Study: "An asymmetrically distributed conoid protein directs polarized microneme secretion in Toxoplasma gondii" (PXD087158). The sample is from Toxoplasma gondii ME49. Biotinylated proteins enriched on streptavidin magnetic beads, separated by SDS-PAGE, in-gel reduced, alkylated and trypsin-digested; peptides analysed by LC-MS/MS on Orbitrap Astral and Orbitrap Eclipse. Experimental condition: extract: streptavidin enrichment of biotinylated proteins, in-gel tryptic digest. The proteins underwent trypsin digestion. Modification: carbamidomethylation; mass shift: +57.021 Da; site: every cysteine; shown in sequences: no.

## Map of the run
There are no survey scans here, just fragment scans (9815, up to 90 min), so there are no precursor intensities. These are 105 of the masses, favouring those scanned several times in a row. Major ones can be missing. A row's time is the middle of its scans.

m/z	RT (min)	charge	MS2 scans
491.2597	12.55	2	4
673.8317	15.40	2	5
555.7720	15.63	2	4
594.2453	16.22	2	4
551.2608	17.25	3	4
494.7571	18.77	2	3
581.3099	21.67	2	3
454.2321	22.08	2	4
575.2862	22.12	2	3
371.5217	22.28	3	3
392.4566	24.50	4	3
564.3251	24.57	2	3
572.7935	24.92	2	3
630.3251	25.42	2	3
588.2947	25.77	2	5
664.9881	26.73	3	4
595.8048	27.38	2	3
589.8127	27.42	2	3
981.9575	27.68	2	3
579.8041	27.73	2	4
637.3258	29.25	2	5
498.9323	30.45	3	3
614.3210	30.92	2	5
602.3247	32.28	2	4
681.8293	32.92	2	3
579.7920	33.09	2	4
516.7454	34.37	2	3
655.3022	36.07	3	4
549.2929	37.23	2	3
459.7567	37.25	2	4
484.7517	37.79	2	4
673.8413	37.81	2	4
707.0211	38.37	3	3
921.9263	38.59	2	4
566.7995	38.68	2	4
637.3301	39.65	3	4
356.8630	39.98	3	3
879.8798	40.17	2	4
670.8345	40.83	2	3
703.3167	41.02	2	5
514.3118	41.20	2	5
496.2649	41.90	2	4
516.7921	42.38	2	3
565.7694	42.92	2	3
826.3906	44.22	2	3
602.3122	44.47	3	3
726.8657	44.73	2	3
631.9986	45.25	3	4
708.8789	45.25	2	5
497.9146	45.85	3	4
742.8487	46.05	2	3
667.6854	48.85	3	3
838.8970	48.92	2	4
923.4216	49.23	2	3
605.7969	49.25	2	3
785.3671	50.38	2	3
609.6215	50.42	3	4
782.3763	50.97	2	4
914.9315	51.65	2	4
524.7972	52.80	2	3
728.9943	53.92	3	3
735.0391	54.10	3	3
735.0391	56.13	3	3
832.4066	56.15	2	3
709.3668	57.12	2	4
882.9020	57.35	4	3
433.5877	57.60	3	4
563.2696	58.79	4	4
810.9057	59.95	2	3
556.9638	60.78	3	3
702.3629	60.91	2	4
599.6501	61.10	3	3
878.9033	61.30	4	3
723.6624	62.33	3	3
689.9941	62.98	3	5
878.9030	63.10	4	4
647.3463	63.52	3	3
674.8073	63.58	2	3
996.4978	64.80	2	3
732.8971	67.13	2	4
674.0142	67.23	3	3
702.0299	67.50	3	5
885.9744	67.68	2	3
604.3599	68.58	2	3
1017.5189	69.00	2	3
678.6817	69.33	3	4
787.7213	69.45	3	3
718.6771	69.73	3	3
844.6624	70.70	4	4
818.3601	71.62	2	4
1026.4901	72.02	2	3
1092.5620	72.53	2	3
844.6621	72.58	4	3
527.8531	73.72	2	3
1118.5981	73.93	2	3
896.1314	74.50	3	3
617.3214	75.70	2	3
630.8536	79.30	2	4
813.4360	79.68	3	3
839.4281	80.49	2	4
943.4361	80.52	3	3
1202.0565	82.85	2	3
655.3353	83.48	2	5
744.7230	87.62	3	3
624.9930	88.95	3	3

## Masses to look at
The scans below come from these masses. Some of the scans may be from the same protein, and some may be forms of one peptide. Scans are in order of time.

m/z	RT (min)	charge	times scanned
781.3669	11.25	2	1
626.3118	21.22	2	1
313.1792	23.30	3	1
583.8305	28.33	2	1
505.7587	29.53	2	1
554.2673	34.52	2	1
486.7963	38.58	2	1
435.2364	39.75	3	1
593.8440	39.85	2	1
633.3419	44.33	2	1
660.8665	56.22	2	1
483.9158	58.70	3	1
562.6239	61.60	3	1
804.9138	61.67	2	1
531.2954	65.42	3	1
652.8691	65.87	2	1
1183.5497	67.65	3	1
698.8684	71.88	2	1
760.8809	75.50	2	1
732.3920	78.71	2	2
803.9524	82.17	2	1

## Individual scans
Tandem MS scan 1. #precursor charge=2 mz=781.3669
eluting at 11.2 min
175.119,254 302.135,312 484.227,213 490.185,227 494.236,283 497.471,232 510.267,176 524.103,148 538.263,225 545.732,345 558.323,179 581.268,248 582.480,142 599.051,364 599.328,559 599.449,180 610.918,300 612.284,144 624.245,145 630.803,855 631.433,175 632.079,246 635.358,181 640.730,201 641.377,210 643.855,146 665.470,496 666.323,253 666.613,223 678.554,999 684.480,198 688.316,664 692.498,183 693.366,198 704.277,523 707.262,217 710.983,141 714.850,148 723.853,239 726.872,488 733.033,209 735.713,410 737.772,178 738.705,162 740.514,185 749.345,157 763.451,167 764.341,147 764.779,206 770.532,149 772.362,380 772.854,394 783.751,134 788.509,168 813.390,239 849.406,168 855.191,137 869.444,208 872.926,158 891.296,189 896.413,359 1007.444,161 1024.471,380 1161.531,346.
Annotation: y4 (484.227), y5 +Q (612.284), y6 +H (749.345), y7 +F (896.413), y8 +Q (1024.471), y9 +H (1161.531), y9++ (581.268), y10++ +V (630.803), y11++ +D (688.316), b3 +SVD (302.135), b5 +VH (538.263), b6 +Q (666.323), b7 +F (813.390), b12++ (714.850), y8-NH3 (1007.444), a5 (510.267), precursor-H2O++ (772.362), precursor-NH3++ (772.854)
Sequences that fit:
1) SVDVHQFHQGHRD [near certain, 99%]
Source protein: asparagine synthase (glutamine-hydrolyzing) (TGME49_253430, A0A125YQ68)

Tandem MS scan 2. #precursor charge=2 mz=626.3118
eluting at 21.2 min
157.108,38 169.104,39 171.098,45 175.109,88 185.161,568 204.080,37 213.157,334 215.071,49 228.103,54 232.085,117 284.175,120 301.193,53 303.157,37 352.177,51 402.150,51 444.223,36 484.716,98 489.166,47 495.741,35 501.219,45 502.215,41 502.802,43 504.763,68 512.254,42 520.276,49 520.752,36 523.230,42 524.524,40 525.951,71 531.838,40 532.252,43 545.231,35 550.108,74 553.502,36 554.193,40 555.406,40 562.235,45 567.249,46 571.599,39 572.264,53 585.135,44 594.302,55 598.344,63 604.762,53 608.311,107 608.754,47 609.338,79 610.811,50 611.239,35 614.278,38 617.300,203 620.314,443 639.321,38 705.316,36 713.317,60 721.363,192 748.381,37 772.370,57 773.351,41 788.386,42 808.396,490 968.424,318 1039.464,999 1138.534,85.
Annotation: y5 (620.314), y6 +T (721.363), y7 +S (808.396), y8 +C (968.424), y8++ (484.716), y9 +A (1039.464), y10 +V (1138.534), b2 +IV (213.157), b4 +AC (444.223), y1-H2O (157.108), y6-H2O++ (352.177), a2 (185.161), precursor-H2O++ (617.300)
Sequences that fit:
1) IVACSTPYNAR [near certain, 99%]
Source protein: Pyruvate dehydrogenase complex subunit PD-HE1Beta (PDHE1B, S8EYR0)

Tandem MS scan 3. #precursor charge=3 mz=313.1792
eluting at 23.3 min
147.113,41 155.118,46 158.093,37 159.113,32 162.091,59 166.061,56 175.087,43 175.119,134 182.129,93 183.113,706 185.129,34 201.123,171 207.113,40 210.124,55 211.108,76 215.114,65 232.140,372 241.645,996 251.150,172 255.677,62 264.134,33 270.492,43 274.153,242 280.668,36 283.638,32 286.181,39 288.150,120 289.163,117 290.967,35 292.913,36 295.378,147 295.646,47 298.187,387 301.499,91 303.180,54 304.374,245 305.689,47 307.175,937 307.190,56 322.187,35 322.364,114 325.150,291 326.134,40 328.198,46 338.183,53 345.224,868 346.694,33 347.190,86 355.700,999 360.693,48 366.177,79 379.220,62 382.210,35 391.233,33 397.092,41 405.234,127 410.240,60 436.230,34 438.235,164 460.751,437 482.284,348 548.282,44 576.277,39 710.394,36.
Annotation: y1 +R (175.119), y2 +G (232.140), y3 +L (345.224), y4 +H (482.284), y4++ (241.645), y5++ +L (298.187), y6 +D (710.394), y6++ (355.700), y7++ +V (405.234), y7+++ (270.492), b7++ (382.210), y1-NH3 (158.093), y2-NH3 (215.114), y3-NH3 (328.198), y6-H2O++ (346.694), y6-NH3++ (347.190), b2-H2O (210.124), b2-NH3 (211.108), b3-H2O (325.150), b3-NH3 (326.134), b4-H2O (438.235), b5-NH3 (576.277), b5-H2O++ (288.150), precursor-H2O+++ (307.175), internal-LH (251.150), internal-DLH (366.177)
Sequences that fit:
1) QVDLHLGR [near certain, 99%]
Source protein: Ras-related protein Rab-5C, putative (TGME49_219720, S8G8J6)

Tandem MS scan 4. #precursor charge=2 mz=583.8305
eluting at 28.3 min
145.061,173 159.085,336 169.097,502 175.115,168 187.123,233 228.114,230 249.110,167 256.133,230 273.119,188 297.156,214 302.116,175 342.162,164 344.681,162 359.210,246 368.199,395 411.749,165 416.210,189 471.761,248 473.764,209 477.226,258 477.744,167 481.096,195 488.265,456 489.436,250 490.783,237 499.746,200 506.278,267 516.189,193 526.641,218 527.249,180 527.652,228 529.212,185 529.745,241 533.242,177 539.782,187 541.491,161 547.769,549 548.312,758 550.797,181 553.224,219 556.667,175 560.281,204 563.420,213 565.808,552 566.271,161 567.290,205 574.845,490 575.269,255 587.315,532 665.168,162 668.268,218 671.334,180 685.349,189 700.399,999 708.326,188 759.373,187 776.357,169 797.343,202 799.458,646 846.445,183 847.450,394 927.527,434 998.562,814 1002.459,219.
Annotation: y5 (587.315), y6 +L (700.399), y8 +QV (927.527), y9 +A (998.562), y10++ +P (548.312), b2 +AP (169.097), y9-H2O++ (490.783), internal-PAQ (297.156)
Sequences that fit:
1) APAQVLVEPSR [near certain, 99%]
Source protein: Mediator of RNA polymerase II transcription subunit 14 (MED14, S8F094)

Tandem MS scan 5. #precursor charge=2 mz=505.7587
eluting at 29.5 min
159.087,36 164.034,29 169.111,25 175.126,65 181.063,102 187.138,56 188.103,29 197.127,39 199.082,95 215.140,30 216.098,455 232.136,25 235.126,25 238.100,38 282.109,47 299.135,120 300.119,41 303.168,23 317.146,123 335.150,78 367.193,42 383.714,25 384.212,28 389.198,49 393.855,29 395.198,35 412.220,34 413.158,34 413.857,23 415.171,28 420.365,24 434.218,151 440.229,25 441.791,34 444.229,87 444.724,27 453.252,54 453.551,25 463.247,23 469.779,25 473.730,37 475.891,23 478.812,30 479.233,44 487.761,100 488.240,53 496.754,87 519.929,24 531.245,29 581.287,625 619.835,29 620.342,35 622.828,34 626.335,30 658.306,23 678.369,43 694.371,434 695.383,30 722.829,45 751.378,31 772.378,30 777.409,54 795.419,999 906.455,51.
Annotation: y2 +CR (335.150), y3 +V (434.218), y4 +F (581.287), y5 +L (694.371), y6 +T (795.419), b2 +SQ (216.098), b3 +T (317.146), y6-H2O (777.409), y7-NH3 (906.455), b3-H2O (299.135), b3-NH3 (300.119), b4-H2O (412.220), a2 (188.103), precursor-H2O++ (496.754), internal-TL-H2O (197.127), internal-TL (215.140)
Sequences that fit:
1) SQTLFVCR [near certain, 99%]
Source protein: 2-oxoisovalerate dehydrogenase subunit alpha (TGME49_239490, S8GG59)

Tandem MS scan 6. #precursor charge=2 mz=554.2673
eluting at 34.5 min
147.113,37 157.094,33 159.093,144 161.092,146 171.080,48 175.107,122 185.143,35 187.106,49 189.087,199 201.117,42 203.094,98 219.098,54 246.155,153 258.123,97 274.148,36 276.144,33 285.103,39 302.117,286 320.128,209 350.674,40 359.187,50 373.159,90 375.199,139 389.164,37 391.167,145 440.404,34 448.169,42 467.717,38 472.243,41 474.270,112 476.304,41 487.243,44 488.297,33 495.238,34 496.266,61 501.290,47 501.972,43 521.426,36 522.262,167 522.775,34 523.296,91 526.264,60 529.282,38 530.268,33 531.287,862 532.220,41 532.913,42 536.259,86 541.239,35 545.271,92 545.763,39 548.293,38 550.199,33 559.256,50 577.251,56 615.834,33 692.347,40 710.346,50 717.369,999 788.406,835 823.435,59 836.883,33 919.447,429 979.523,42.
Annotation: y2 +AR (246.155), y3 +E (375.199), y4 +V (474.270), y5 +G (531.287), y6 +W (717.369), y6++ (359.187), y7 +A (788.406), y8 +M (919.447), b2 +TS (189.087), b3 +M (320.128), b4 +A (391.167), b5 +W (577.251), y6-NH3++ (350.674), y9-NH3++ (495.238), b3-H2O (302.117), b4-H2O (373.159), a2 (161.092), internal-AW (258.123), internal-MAW (389.164), W immonium (159.093)
Sequences that fit:
1) TSMAWGVEAR [near certain, 99%]
Source protein: asparagine synthase (glutamine-hydrolyzing) (TGME49_253430, A0A125YQ68)

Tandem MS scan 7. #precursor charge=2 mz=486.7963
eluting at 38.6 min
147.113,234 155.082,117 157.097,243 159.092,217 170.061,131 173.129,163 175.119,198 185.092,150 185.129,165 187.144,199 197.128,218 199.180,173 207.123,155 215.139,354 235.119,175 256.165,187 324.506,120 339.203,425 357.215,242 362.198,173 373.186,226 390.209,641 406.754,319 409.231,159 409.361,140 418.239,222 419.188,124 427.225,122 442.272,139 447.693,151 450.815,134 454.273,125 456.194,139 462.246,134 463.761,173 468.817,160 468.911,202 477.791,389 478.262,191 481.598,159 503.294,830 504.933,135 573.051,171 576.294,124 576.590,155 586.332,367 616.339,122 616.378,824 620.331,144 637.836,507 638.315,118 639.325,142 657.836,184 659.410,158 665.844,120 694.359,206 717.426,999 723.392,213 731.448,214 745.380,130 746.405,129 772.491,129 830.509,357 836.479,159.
Annotation: y1 +R (175.119), y3 +SQ (390.209), y4 +L (503.294), y5 +L (616.378), y6 +T (717.426), y7 +L (830.509), b3 +AAL (256.165), b4 +T (357.215), y3-NH3 (373.186), y7-H2O++ (406.754), y8-H2O++ (442.272), b4-H2O (339.203), precursor-H2O++ (477.791)
Sequences that fit:
1) AALTLLSQR [near certain, 99%]
Source protein: Uncharacterized protein (TGME49_319900, S8F9P9)

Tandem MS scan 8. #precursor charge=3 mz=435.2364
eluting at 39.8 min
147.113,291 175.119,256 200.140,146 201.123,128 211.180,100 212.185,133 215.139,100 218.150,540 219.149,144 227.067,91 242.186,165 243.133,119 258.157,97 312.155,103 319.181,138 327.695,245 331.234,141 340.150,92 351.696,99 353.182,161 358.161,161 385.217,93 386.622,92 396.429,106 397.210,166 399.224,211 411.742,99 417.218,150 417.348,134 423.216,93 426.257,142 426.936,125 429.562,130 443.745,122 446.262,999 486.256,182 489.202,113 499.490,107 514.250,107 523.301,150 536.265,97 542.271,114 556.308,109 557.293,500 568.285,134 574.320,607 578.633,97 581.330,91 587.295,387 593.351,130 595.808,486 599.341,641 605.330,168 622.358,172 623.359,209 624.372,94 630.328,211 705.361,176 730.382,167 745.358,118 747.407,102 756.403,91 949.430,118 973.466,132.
Annotation: y1 +K (147.113), y2 +A (218.150), y3 +I (331.234), y4 +D (446.262), y5 +Q (574.320), y6 +M (705.361), y6++ (353.182), y8 +ED (949.430), y10++ +KL (595.808), b2 +IK (242.186), b5 +LED (599.341), b6 +M (730.382), b8 +QD (973.466), y2-H2O (200.140), y2-NH3 (201.123), y5-H2O (556.308), y5-NH3 (557.293), y10-NH3++ (587.295), b5-H2O (581.330), precursor-NH3+++ (429.562), internal-LE-CO (215.139), internal-LE (243.133), internal-LED-H2O (340.150), internal-LED (358.161), internal-KLED (486.256), internal-LEDM (489.202)
Sequences that fit:
1) IKLEDMQDIAK [near certain, 99%]
Source protein: RanBP2-type domain-containing protein (TGME49_238510, A0A125YMD4)

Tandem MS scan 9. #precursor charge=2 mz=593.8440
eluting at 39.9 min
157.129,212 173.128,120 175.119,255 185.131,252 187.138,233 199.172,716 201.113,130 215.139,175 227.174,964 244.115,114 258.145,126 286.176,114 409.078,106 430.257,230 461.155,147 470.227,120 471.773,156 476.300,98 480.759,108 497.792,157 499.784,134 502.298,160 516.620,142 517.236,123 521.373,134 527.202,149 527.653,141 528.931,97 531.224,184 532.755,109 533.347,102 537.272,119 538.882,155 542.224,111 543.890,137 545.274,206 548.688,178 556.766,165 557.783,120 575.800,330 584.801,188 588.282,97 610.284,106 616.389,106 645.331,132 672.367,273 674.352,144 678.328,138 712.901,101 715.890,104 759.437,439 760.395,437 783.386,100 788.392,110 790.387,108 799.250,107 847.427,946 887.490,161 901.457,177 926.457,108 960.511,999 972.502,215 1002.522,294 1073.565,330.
Annotation: y1 +R (175.119), y8 (760.395), y9 +S (847.427), y10 +L (960.511), y10++ (480.759), b2 +IL (227.174), internal-LSG (258.145)
Sequences that fit:
1) ILLSGGTDGVVR [very likely, 90%]
Source protein: Transcription initiation factor TFIID subunit TAF5 (TAF5, S8FCN0)

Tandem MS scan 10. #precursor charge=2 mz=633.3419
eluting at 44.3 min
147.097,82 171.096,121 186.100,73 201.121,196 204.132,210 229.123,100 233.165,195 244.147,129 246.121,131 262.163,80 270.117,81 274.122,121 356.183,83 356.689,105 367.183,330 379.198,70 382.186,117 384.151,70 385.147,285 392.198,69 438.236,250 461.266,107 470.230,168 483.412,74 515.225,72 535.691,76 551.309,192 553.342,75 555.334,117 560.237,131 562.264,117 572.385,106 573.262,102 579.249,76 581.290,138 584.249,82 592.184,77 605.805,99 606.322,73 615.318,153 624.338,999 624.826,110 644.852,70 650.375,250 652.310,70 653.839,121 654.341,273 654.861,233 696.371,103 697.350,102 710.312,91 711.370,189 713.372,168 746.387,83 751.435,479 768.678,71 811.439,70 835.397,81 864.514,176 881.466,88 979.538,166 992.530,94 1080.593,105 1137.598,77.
Annotation: y2 +GK (204.132), y4 +AY (438.236), y5 +L (551.309), y6 +V (650.375), y7 +T (751.435), y8 +I (864.514), y9 +D (979.538), y10 +T (1080.593), y11 +G (1137.598), b4-H2O (384.151), b7-H2O (697.350), b9-H2O (881.466), precursor-H2O++ (624.338), precursor-NH3++ (624.826)
Sequences that fit:
1) QGTDITVLAYGK [near certain, 99%]
Source protein: Pyruvate dehydrogenase complex subunit PD-HE1Beta (PDHE1B, S8EYR0)

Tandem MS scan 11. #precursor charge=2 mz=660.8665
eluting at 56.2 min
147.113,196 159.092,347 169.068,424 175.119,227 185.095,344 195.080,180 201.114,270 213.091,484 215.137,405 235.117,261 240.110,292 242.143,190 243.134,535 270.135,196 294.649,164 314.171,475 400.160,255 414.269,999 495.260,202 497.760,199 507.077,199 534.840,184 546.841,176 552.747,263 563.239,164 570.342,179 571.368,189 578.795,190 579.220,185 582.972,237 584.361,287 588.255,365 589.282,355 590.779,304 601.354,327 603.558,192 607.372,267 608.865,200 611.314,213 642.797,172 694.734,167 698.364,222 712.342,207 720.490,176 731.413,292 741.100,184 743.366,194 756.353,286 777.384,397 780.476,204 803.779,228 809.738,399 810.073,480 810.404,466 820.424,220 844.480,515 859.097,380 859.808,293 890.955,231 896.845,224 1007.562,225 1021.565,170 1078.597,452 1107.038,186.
Annotation: y1 +K (147.113), y4 +PGL (414.269), y7 +M[Oxidation]AV (731.413), y9 +YL (1007.562), y10 +A (1078.597), b2 +IE (243.134), b3 +A (314.171), a2 (215.137)
Sequences that fit:
1) IEAYLM[Oxidation]AVPGLK [near certain, 99%]
Source protein: Pyruvate dehydrogenase complex subunit PD-HE1Beta (PDHE1B, S8EYR0)

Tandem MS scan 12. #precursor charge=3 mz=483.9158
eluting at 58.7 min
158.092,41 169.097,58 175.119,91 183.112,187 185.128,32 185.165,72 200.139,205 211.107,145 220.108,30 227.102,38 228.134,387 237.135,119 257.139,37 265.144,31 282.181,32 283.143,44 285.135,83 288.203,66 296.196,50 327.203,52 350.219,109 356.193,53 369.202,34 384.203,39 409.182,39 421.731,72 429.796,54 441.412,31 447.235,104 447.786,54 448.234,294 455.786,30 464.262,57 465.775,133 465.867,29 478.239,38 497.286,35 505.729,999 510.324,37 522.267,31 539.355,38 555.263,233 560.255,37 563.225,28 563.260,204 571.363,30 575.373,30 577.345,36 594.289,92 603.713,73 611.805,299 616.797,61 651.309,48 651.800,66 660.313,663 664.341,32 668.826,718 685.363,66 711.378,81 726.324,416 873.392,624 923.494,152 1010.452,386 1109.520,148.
Annotation: y1 +R (175.119), y2 +L (288.203), y3 +C (448.234), y4 +D (563.260), y5 +Y (726.324), y6 +F (873.392), y7 +H (1010.452), y7++ (505.729), y8 +V (1109.520), y8++ (555.263), y9++ +L (611.805), y10++ +N (668.826), b2 +LN (228.134), b5 +LVH (577.345), y1-NH3 (158.092), y10-NH3++ (660.313), b2-NH3 (211.107), a2 (200.139), precursor-NH3+++ (478.239), internal-VH (237.135), internal-HF-CO (257.139), internal-HF (285.135), internal-NLV (327.203), internal-LVH (350.219), internal-VHF (384.203), internal-NLVH (464.262), internal-LVHF (497.286), internal-HFYD (563.225)
Sequences that fit:
1) LNLVHFYDCLR [near certain, 99%]
Source protein: asparagine synthase (glutamine-hydrolyzing) (TGME49_253430, A0A125YQ68)

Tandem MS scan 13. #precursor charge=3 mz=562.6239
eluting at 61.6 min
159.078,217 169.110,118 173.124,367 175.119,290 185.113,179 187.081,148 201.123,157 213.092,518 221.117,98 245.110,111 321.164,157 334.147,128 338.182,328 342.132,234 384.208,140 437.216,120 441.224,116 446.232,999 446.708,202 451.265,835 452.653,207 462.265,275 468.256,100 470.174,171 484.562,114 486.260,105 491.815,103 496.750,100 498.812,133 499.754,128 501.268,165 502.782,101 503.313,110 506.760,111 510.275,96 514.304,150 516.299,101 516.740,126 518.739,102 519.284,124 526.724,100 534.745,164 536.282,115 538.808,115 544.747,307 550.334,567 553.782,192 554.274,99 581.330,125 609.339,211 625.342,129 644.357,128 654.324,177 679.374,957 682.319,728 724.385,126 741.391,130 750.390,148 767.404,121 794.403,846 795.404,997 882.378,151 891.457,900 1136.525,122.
Annotation: y1 +R (175.119), y2 +Y (338.182), y3 +L (451.265), y4 +V (550.334), y5 +E (679.374), y6 +D (794.403), y7 +P (891.457), y7++ (446.232), b6 (682.319), b7 +L (795.404), b10 +PDE (1136.525), y12-H2O++ (741.391), a2 (159.078), a6 (654.324), a7 (767.404), internal-PDE (342.132)
Sequences that fit:
1) DAFKGYLPDEVLYR [near certain, 99%]
Source protein: asparagine synthase (glutamine-hydrolyzing) (TGME49_253430, A0A125YQ68)

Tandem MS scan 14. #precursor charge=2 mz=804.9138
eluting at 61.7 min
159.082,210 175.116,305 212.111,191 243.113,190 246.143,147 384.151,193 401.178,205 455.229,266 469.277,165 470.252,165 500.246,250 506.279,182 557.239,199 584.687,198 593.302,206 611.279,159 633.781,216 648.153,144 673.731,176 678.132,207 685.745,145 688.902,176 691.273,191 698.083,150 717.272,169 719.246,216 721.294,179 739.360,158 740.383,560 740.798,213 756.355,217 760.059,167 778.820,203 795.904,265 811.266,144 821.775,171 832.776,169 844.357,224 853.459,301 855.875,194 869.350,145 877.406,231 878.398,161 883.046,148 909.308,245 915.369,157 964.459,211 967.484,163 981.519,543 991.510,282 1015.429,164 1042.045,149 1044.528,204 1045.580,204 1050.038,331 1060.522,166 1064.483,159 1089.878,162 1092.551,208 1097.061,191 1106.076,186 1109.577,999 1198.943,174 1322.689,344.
Annotation: y4 (506.279), y5 +S (593.302), y6 +F (740.383), y7 +L (853.459), y8 +Q (981.519), y9 +Q (1109.577), y11 +NV (1322.689), b4 (401.178), b5 +V (500.246), y9-CH4SO (1045.580), y9-NH3 (1092.551), b4-NH3 (384.151), b6-NH3 (611.279), precursor-H2O++ (795.904), internal-VQQL (469.277)
Sequences that fit:
1) TGQNVQQLFSM[Oxidation]IAR [near certain, 99%]
Source protein: Ras-related protein Rab-5C, putative (TGME49_219720, S8G8J6)

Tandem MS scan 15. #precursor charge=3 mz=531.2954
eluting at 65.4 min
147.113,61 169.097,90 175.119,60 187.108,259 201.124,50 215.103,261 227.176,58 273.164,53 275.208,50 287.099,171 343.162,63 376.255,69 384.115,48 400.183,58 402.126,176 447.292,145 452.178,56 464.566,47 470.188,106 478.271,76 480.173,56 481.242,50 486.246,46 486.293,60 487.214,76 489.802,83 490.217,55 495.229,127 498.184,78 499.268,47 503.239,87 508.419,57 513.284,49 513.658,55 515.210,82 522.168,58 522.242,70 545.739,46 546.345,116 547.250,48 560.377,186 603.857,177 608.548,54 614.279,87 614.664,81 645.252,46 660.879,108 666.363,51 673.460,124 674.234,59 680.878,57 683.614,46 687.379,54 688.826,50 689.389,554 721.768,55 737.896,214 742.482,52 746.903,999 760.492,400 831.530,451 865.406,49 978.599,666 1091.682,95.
Annotation: y1 +K (147.113), y2 +K (275.208), y3 +T (376.255), y4 +A (447.292), y5 +L (560.377), y6 +L (673.460), y7 +S (760.492), y8 +A (831.530), y9 +F (978.599), y9++ (489.802), y10 +L (1091.682), y10++ (546.345), y11++ +D (603.857), y12++ +N (660.879), y13++ +G (689.389), y14++ +D (746.903), b2 +VD (215.103), b6 (614.279), y7-H2O (742.482), y13-NH3++ (680.878), y14-H2O++ (737.896), a2 (187.108), internal-SL (201.124), internal-LL (227.176), internal-DGN (287.099), internal-NDL (343.162), internal-GNDL (400.183), internal-DGND (402.126)
Sequences that fit:
1) VDGNDLFASLLATKK [near certain, 99%]
Source protein: 2-oxoisovalerate dehydrogenase subunit alpha (TGME49_239490, S8GG59)

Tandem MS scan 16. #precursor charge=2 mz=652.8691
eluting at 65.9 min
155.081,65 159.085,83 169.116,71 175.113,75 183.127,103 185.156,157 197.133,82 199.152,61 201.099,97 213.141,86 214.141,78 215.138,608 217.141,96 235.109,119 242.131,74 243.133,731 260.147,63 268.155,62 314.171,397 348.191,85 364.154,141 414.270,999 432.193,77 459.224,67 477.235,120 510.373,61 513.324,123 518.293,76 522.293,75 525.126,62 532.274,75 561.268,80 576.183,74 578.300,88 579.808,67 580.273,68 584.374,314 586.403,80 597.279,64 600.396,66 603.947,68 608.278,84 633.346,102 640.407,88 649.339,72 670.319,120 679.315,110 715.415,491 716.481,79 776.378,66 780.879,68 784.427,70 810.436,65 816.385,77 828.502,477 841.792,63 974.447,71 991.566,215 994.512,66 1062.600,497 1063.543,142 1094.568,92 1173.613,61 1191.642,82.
Relative to scan 11, this peptide measures about 15.99 Da lighter. Shared peaks include scan 11's b2, b3 and y4. Moved by the same mass: scan 11's y7 to 715.415, y9 to 991.566, y10 to 1062.600.
Annotation: y4 (414.270), y6 +AV (584.374), y7 +M (715.415), y8 +L (828.502), y9 +Y (991.566), y10 +A (1062.600), y11 +E (1191.642), b2 +IE (243.133), b3 +A (314.171), b4 +Y (477.235), b4-H2O (459.224), a2 (215.138), internal-PG (155.081), internal-AY (235.109), internal-AYL (348.191)
Sequences that fit:
1) IEAYLMAVPGLK [near certain, 99%]
Source protein: Pyruvate dehydrogenase complex subunit PD-HE1Beta (PDHE1B, S8EYR0)

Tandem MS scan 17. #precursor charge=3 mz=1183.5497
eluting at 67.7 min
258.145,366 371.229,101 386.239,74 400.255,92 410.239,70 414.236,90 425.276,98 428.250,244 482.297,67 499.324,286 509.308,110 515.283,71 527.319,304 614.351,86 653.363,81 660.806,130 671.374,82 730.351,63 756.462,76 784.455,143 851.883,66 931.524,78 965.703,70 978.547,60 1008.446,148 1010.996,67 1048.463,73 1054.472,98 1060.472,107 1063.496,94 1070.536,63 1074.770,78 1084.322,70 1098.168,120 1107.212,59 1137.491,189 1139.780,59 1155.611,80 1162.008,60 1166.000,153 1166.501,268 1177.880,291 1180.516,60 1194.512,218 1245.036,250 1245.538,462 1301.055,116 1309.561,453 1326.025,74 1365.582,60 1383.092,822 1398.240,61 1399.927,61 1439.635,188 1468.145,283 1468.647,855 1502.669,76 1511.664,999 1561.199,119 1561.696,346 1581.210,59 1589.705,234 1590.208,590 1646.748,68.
Annotation: y16++ (851.883), y21++ (1137.491), y22++ +G (1166.000), y23++ +G (1194.512), y24++ +T (1245.036), y25++ +E (1309.561), y26++ +F (1383.092), y27++ +I (1439.635), y28++ +G (1468.145), y29++ +S (1511.664), y30++ +V (1561.199), y31++ +G (1589.705), b3 +SGL (258.145), b4 +L (371.229), b5 +G (428.250), b6 +V (527.319), b7 +S (614.351), b8 +G (671.374), b9 +I (784.455), b10 +F (931.524), y25-NH3++ (1301.055), y29-H2O++ (1502.669), b5-H2O (410.239), b6-H2O (509.308), b8-H2O (653.363), a5 (400.255), a6 (499.324), a9 (756.462), precursor-NH3+++ (1177.880), y22++ isotope (1166.501), y24++ isotope (1245.538), y28++ isotope (1468.647), y30++ isotope (1561.696), y31++ isotope (1590.208)
Sequences that fit:
1) SGLLGVSGIFETGGPTEEDEDESLSRPGGQGAEDR [very likely, 90%]
Source protein: RanBP2-type domain-containing protein (TGME49_238510, A0A125YMD4)

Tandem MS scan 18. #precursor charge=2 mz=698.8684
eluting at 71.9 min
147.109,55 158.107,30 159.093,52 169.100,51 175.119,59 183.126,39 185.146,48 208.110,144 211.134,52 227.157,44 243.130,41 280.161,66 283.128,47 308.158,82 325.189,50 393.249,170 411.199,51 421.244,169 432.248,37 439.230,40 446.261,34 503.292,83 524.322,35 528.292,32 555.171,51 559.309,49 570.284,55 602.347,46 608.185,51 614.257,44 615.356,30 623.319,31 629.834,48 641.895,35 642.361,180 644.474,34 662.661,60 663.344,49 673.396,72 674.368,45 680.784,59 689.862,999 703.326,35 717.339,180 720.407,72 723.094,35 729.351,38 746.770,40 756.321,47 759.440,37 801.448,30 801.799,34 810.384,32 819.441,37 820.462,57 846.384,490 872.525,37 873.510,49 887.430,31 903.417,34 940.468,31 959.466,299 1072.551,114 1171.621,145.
Annotation: y1 +R (175.119), y3 +TY (439.230), y5 +FM (717.339), y6 +E (846.384), y7 +I (959.466), y8 +L (1072.551), y9 +V (1171.621), b3 +QPV (325.189), b2-H2O (208.110), b3-NH3 (308.158), b4-NH3 (421.244), precursor-H2O++ (689.862)
Sequences that fit:
1) QPVLIEFMTYR [near certain, 99%]
Source protein: 2-oxoisovalerate dehydrogenase subunit alpha (TGME49_239490, S8GG59)

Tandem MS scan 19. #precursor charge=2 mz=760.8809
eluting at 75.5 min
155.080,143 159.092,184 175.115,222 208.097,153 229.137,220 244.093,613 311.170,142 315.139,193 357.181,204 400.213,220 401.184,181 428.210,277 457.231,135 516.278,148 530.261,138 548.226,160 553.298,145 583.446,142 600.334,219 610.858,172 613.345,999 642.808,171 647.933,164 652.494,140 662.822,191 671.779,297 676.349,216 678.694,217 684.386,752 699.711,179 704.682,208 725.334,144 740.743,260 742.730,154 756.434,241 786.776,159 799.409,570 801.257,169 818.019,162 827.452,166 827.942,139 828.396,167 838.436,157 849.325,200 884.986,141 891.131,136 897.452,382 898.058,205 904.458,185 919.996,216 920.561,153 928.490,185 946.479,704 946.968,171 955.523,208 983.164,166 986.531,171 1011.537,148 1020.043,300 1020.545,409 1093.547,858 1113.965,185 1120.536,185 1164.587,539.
Annotation: y5 (613.345), y6 +A (684.386), y7 +D (799.409), y7++ (400.213), y8 +F (946.479), y9 +F (1093.547), y10 +A (1164.587), b3 +AGD (244.093), b4 +L (357.181), b5 +A (428.210)
Sequences that fit:
1) AGDLAFFDAPPPFR [near certain, 99%]
Source protein: Transcription initiation factor TFIID subunit TAF5 (TAF5, S8FCN0)

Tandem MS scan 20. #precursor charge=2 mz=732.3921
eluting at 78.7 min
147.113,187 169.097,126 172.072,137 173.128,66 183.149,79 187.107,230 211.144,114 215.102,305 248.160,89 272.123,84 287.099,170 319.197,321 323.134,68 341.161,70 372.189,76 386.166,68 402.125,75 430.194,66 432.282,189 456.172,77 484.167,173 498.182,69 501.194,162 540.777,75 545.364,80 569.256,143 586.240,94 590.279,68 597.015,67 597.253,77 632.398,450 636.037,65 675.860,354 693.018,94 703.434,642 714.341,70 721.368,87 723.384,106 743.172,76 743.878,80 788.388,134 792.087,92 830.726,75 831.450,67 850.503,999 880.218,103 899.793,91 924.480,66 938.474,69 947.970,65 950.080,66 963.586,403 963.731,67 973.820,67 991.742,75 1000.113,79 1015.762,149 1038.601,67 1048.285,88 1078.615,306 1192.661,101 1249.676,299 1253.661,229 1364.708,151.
Compared with scan 15, this peptide measures about 128.09 Da lighter. Shared peaks include that scan's b2 and y1. Moved by the same mass: that scan's y3 to 248.160 (y2 here), y4 to 319.197 (y3 here), y5 to 432.282 (y4 here), y6 to 545.364 (y5 here), y7 to 632.398 (y6 here).
Annotation: y1 +K (147.113), y2 +T (248.160), y3 +A (319.197), y4 +L (432.282), y5 +L (545.364), y6 +S (632.398), y7 +A (703.434), y8 +F (850.503), y9 +L (963.586), y10 +D (1078.615), y11 +N (1192.661), y12 +G (1249.676), y13 +D (1364.708), b2 +VD (215.102), b3 +G (272.123), b4 +N (386.166), b5 +D (501.194), b5-NH3 (484.167), b6-NH3 (597.253), a2 (187.107), precursor-H2O++ (723.384), internal-GN (172.072), internal-DGN (287.099), internal-DGND (402.125)
Sequences that fit:
1) VDGNDLFASLLATK [near certain, 99%]
Source protein: 2-oxoisovalerate dehydrogenase subunit alpha (TGME49_239490, S8GG59)

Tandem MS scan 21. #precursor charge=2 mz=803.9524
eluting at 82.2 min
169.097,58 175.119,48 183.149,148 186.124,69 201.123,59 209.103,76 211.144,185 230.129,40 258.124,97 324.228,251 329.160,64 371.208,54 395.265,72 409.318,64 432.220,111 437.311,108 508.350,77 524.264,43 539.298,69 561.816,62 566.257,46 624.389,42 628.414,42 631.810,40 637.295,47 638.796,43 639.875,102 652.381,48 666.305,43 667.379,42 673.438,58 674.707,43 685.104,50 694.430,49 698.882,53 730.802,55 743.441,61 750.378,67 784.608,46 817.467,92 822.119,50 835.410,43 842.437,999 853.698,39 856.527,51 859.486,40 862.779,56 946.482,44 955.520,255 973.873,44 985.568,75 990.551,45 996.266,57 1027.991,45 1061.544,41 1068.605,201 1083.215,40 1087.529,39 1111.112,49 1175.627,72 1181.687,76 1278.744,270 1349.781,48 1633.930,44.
Annotation: y1 +R (175.119), y4 +GEA (432.220), y8 (842.437), y9 +L (955.520), y10 +L (1068.605), y11 +L (1181.687), y12 +P (1278.744), y12++ (639.875), y13 +A (1349.781), b2 +AW (258.124), b3 +A (329.160), b5 +PL (539.298), b6 +L (652.381), a2 (230.129), a6 (624.389), internal-AP (169.097), internal-PL-CO (183.149), internal-PL (211.144), internal-PLL (324.228), internal-APLL (395.265), internal-PLLL (437.311)
Sequences that fit:
1) AWAPLLLPVVDGEAR [near certain, 99%]
Source protein: Transcription initiation factor TFIID subunit TAF5 (TAF5, S8FCN0)

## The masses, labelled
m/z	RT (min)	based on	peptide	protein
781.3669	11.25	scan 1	SVDVHQFHQGHRD	asparagine synthase (glutamine-hydrolyzing) (A0A125YQ68)
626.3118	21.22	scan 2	IVACSTPYNAR	PDHE1B
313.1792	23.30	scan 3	QVDLHLGR	Ras-related protein Rab-5C, putative (S8G8J6)
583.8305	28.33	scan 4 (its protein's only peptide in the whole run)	APAQVLVEPSR	MED14 (rests on one peptide)
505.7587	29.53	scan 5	SQTLFVCR	2-oxoisovalerate dehydrogenase subunit alpha (S8GG59)
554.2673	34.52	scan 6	TSMAWGVEAR	asparagine synthase (glutamine-hydrolyzing) (A0A125YQ68)
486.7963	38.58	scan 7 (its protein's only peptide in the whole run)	AALTLLSQR	Uncharacterized protein (S8F9P9) (rests on one peptide)
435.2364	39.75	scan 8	IKLEDMQDIAK	RanBP2-type domain-containing protein (A0A125YMD4)
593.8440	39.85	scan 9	ILLSGGTDGVVR	TAF5
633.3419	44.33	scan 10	QGTDITVLAYGK	PDHE1B
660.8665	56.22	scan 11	IEAYLM[Oxidation]AVPGLK	PDHE1B
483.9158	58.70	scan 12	LNLVHFYDCLR	asparagine synthase (glutamine-hydrolyzing) (A0A125YQ68)
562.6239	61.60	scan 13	DAFKGYLPDEVLYR	asparagine synthase (glutamine-hydrolyzing) (A0A125YQ68)
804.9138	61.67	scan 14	TGQNVQQLFSM[Oxidation]IAR	Ras-related protein Rab-5C, putative (S8G8J6)
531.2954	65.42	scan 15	VDGNDLFASLLATKK	2-oxoisovalerate dehydrogenase subunit alpha (S8GG59)
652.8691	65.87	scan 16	IEAYLMAVPGLK	PDHE1B
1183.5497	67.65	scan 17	SGLLGVSGIFETGGPTEEDEDESLSRPGGQGAEDR	RanBP2-type domain-containing protein (A0A125YMD4)
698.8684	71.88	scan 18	QPVLIEFMTYR	2-oxoisovalerate dehydrogenase subunit alpha (S8GG59)
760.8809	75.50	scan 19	AGDLAFFDAPPPFR	TAF5
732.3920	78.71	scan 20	VDGNDLFASLLATK	2-oxoisovalerate dehydrogenase subunit alpha (S8GG59)
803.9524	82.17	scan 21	AWAPLLLPVVDGEAR	TAF5

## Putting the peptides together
- Scans 1, 6, 12 and 13: 4 peptides of asparagine synthase (glutamine-hydrolyzing) (TGME49_253430, A0A125YQ68). These scans cover residues 409-419, 423-432, 466-479 and 576-588 of its 588 residues.
- Scans 2, 10, 11 and 16: 3 peptides of Pyruvate dehydrogenase complex subunit PD-HE1Beta (PDHE1B, S8EYR0). These scans cover residues 270-292 and 337-348 of its 470 residues.
- Scans 3 and 14: 2 peptides of Ras-related protein Rab-5C, putative (TGME49_219720, S8G8J6). These scans cover residues 161-168 and 185-198 of its 243 residues.
- Scans 5, 15, 18 and 20: 4 peptides of 2-oxoisovalerate dehydrogenase subunit alpha (TGME49_239490, S8GG59). These scans cover residues 380-387, 420-434 and 444-454 of its 571 residues.
- Scans 8 and 17: 2 peptides of RanBP2-type domain-containing protein (TGME49_238510, A0A125YMD4). These scans cover residues 603-613 and 951-985 of its 1082 residues.
- Scans 9, 19 and 21: 3 peptides of Transcription initiation factor TFIID subunit TAF5 (TAF5, S8FCN0). These scans cover residues 388-401, 670-681 and 842-856 of its 1094 residues.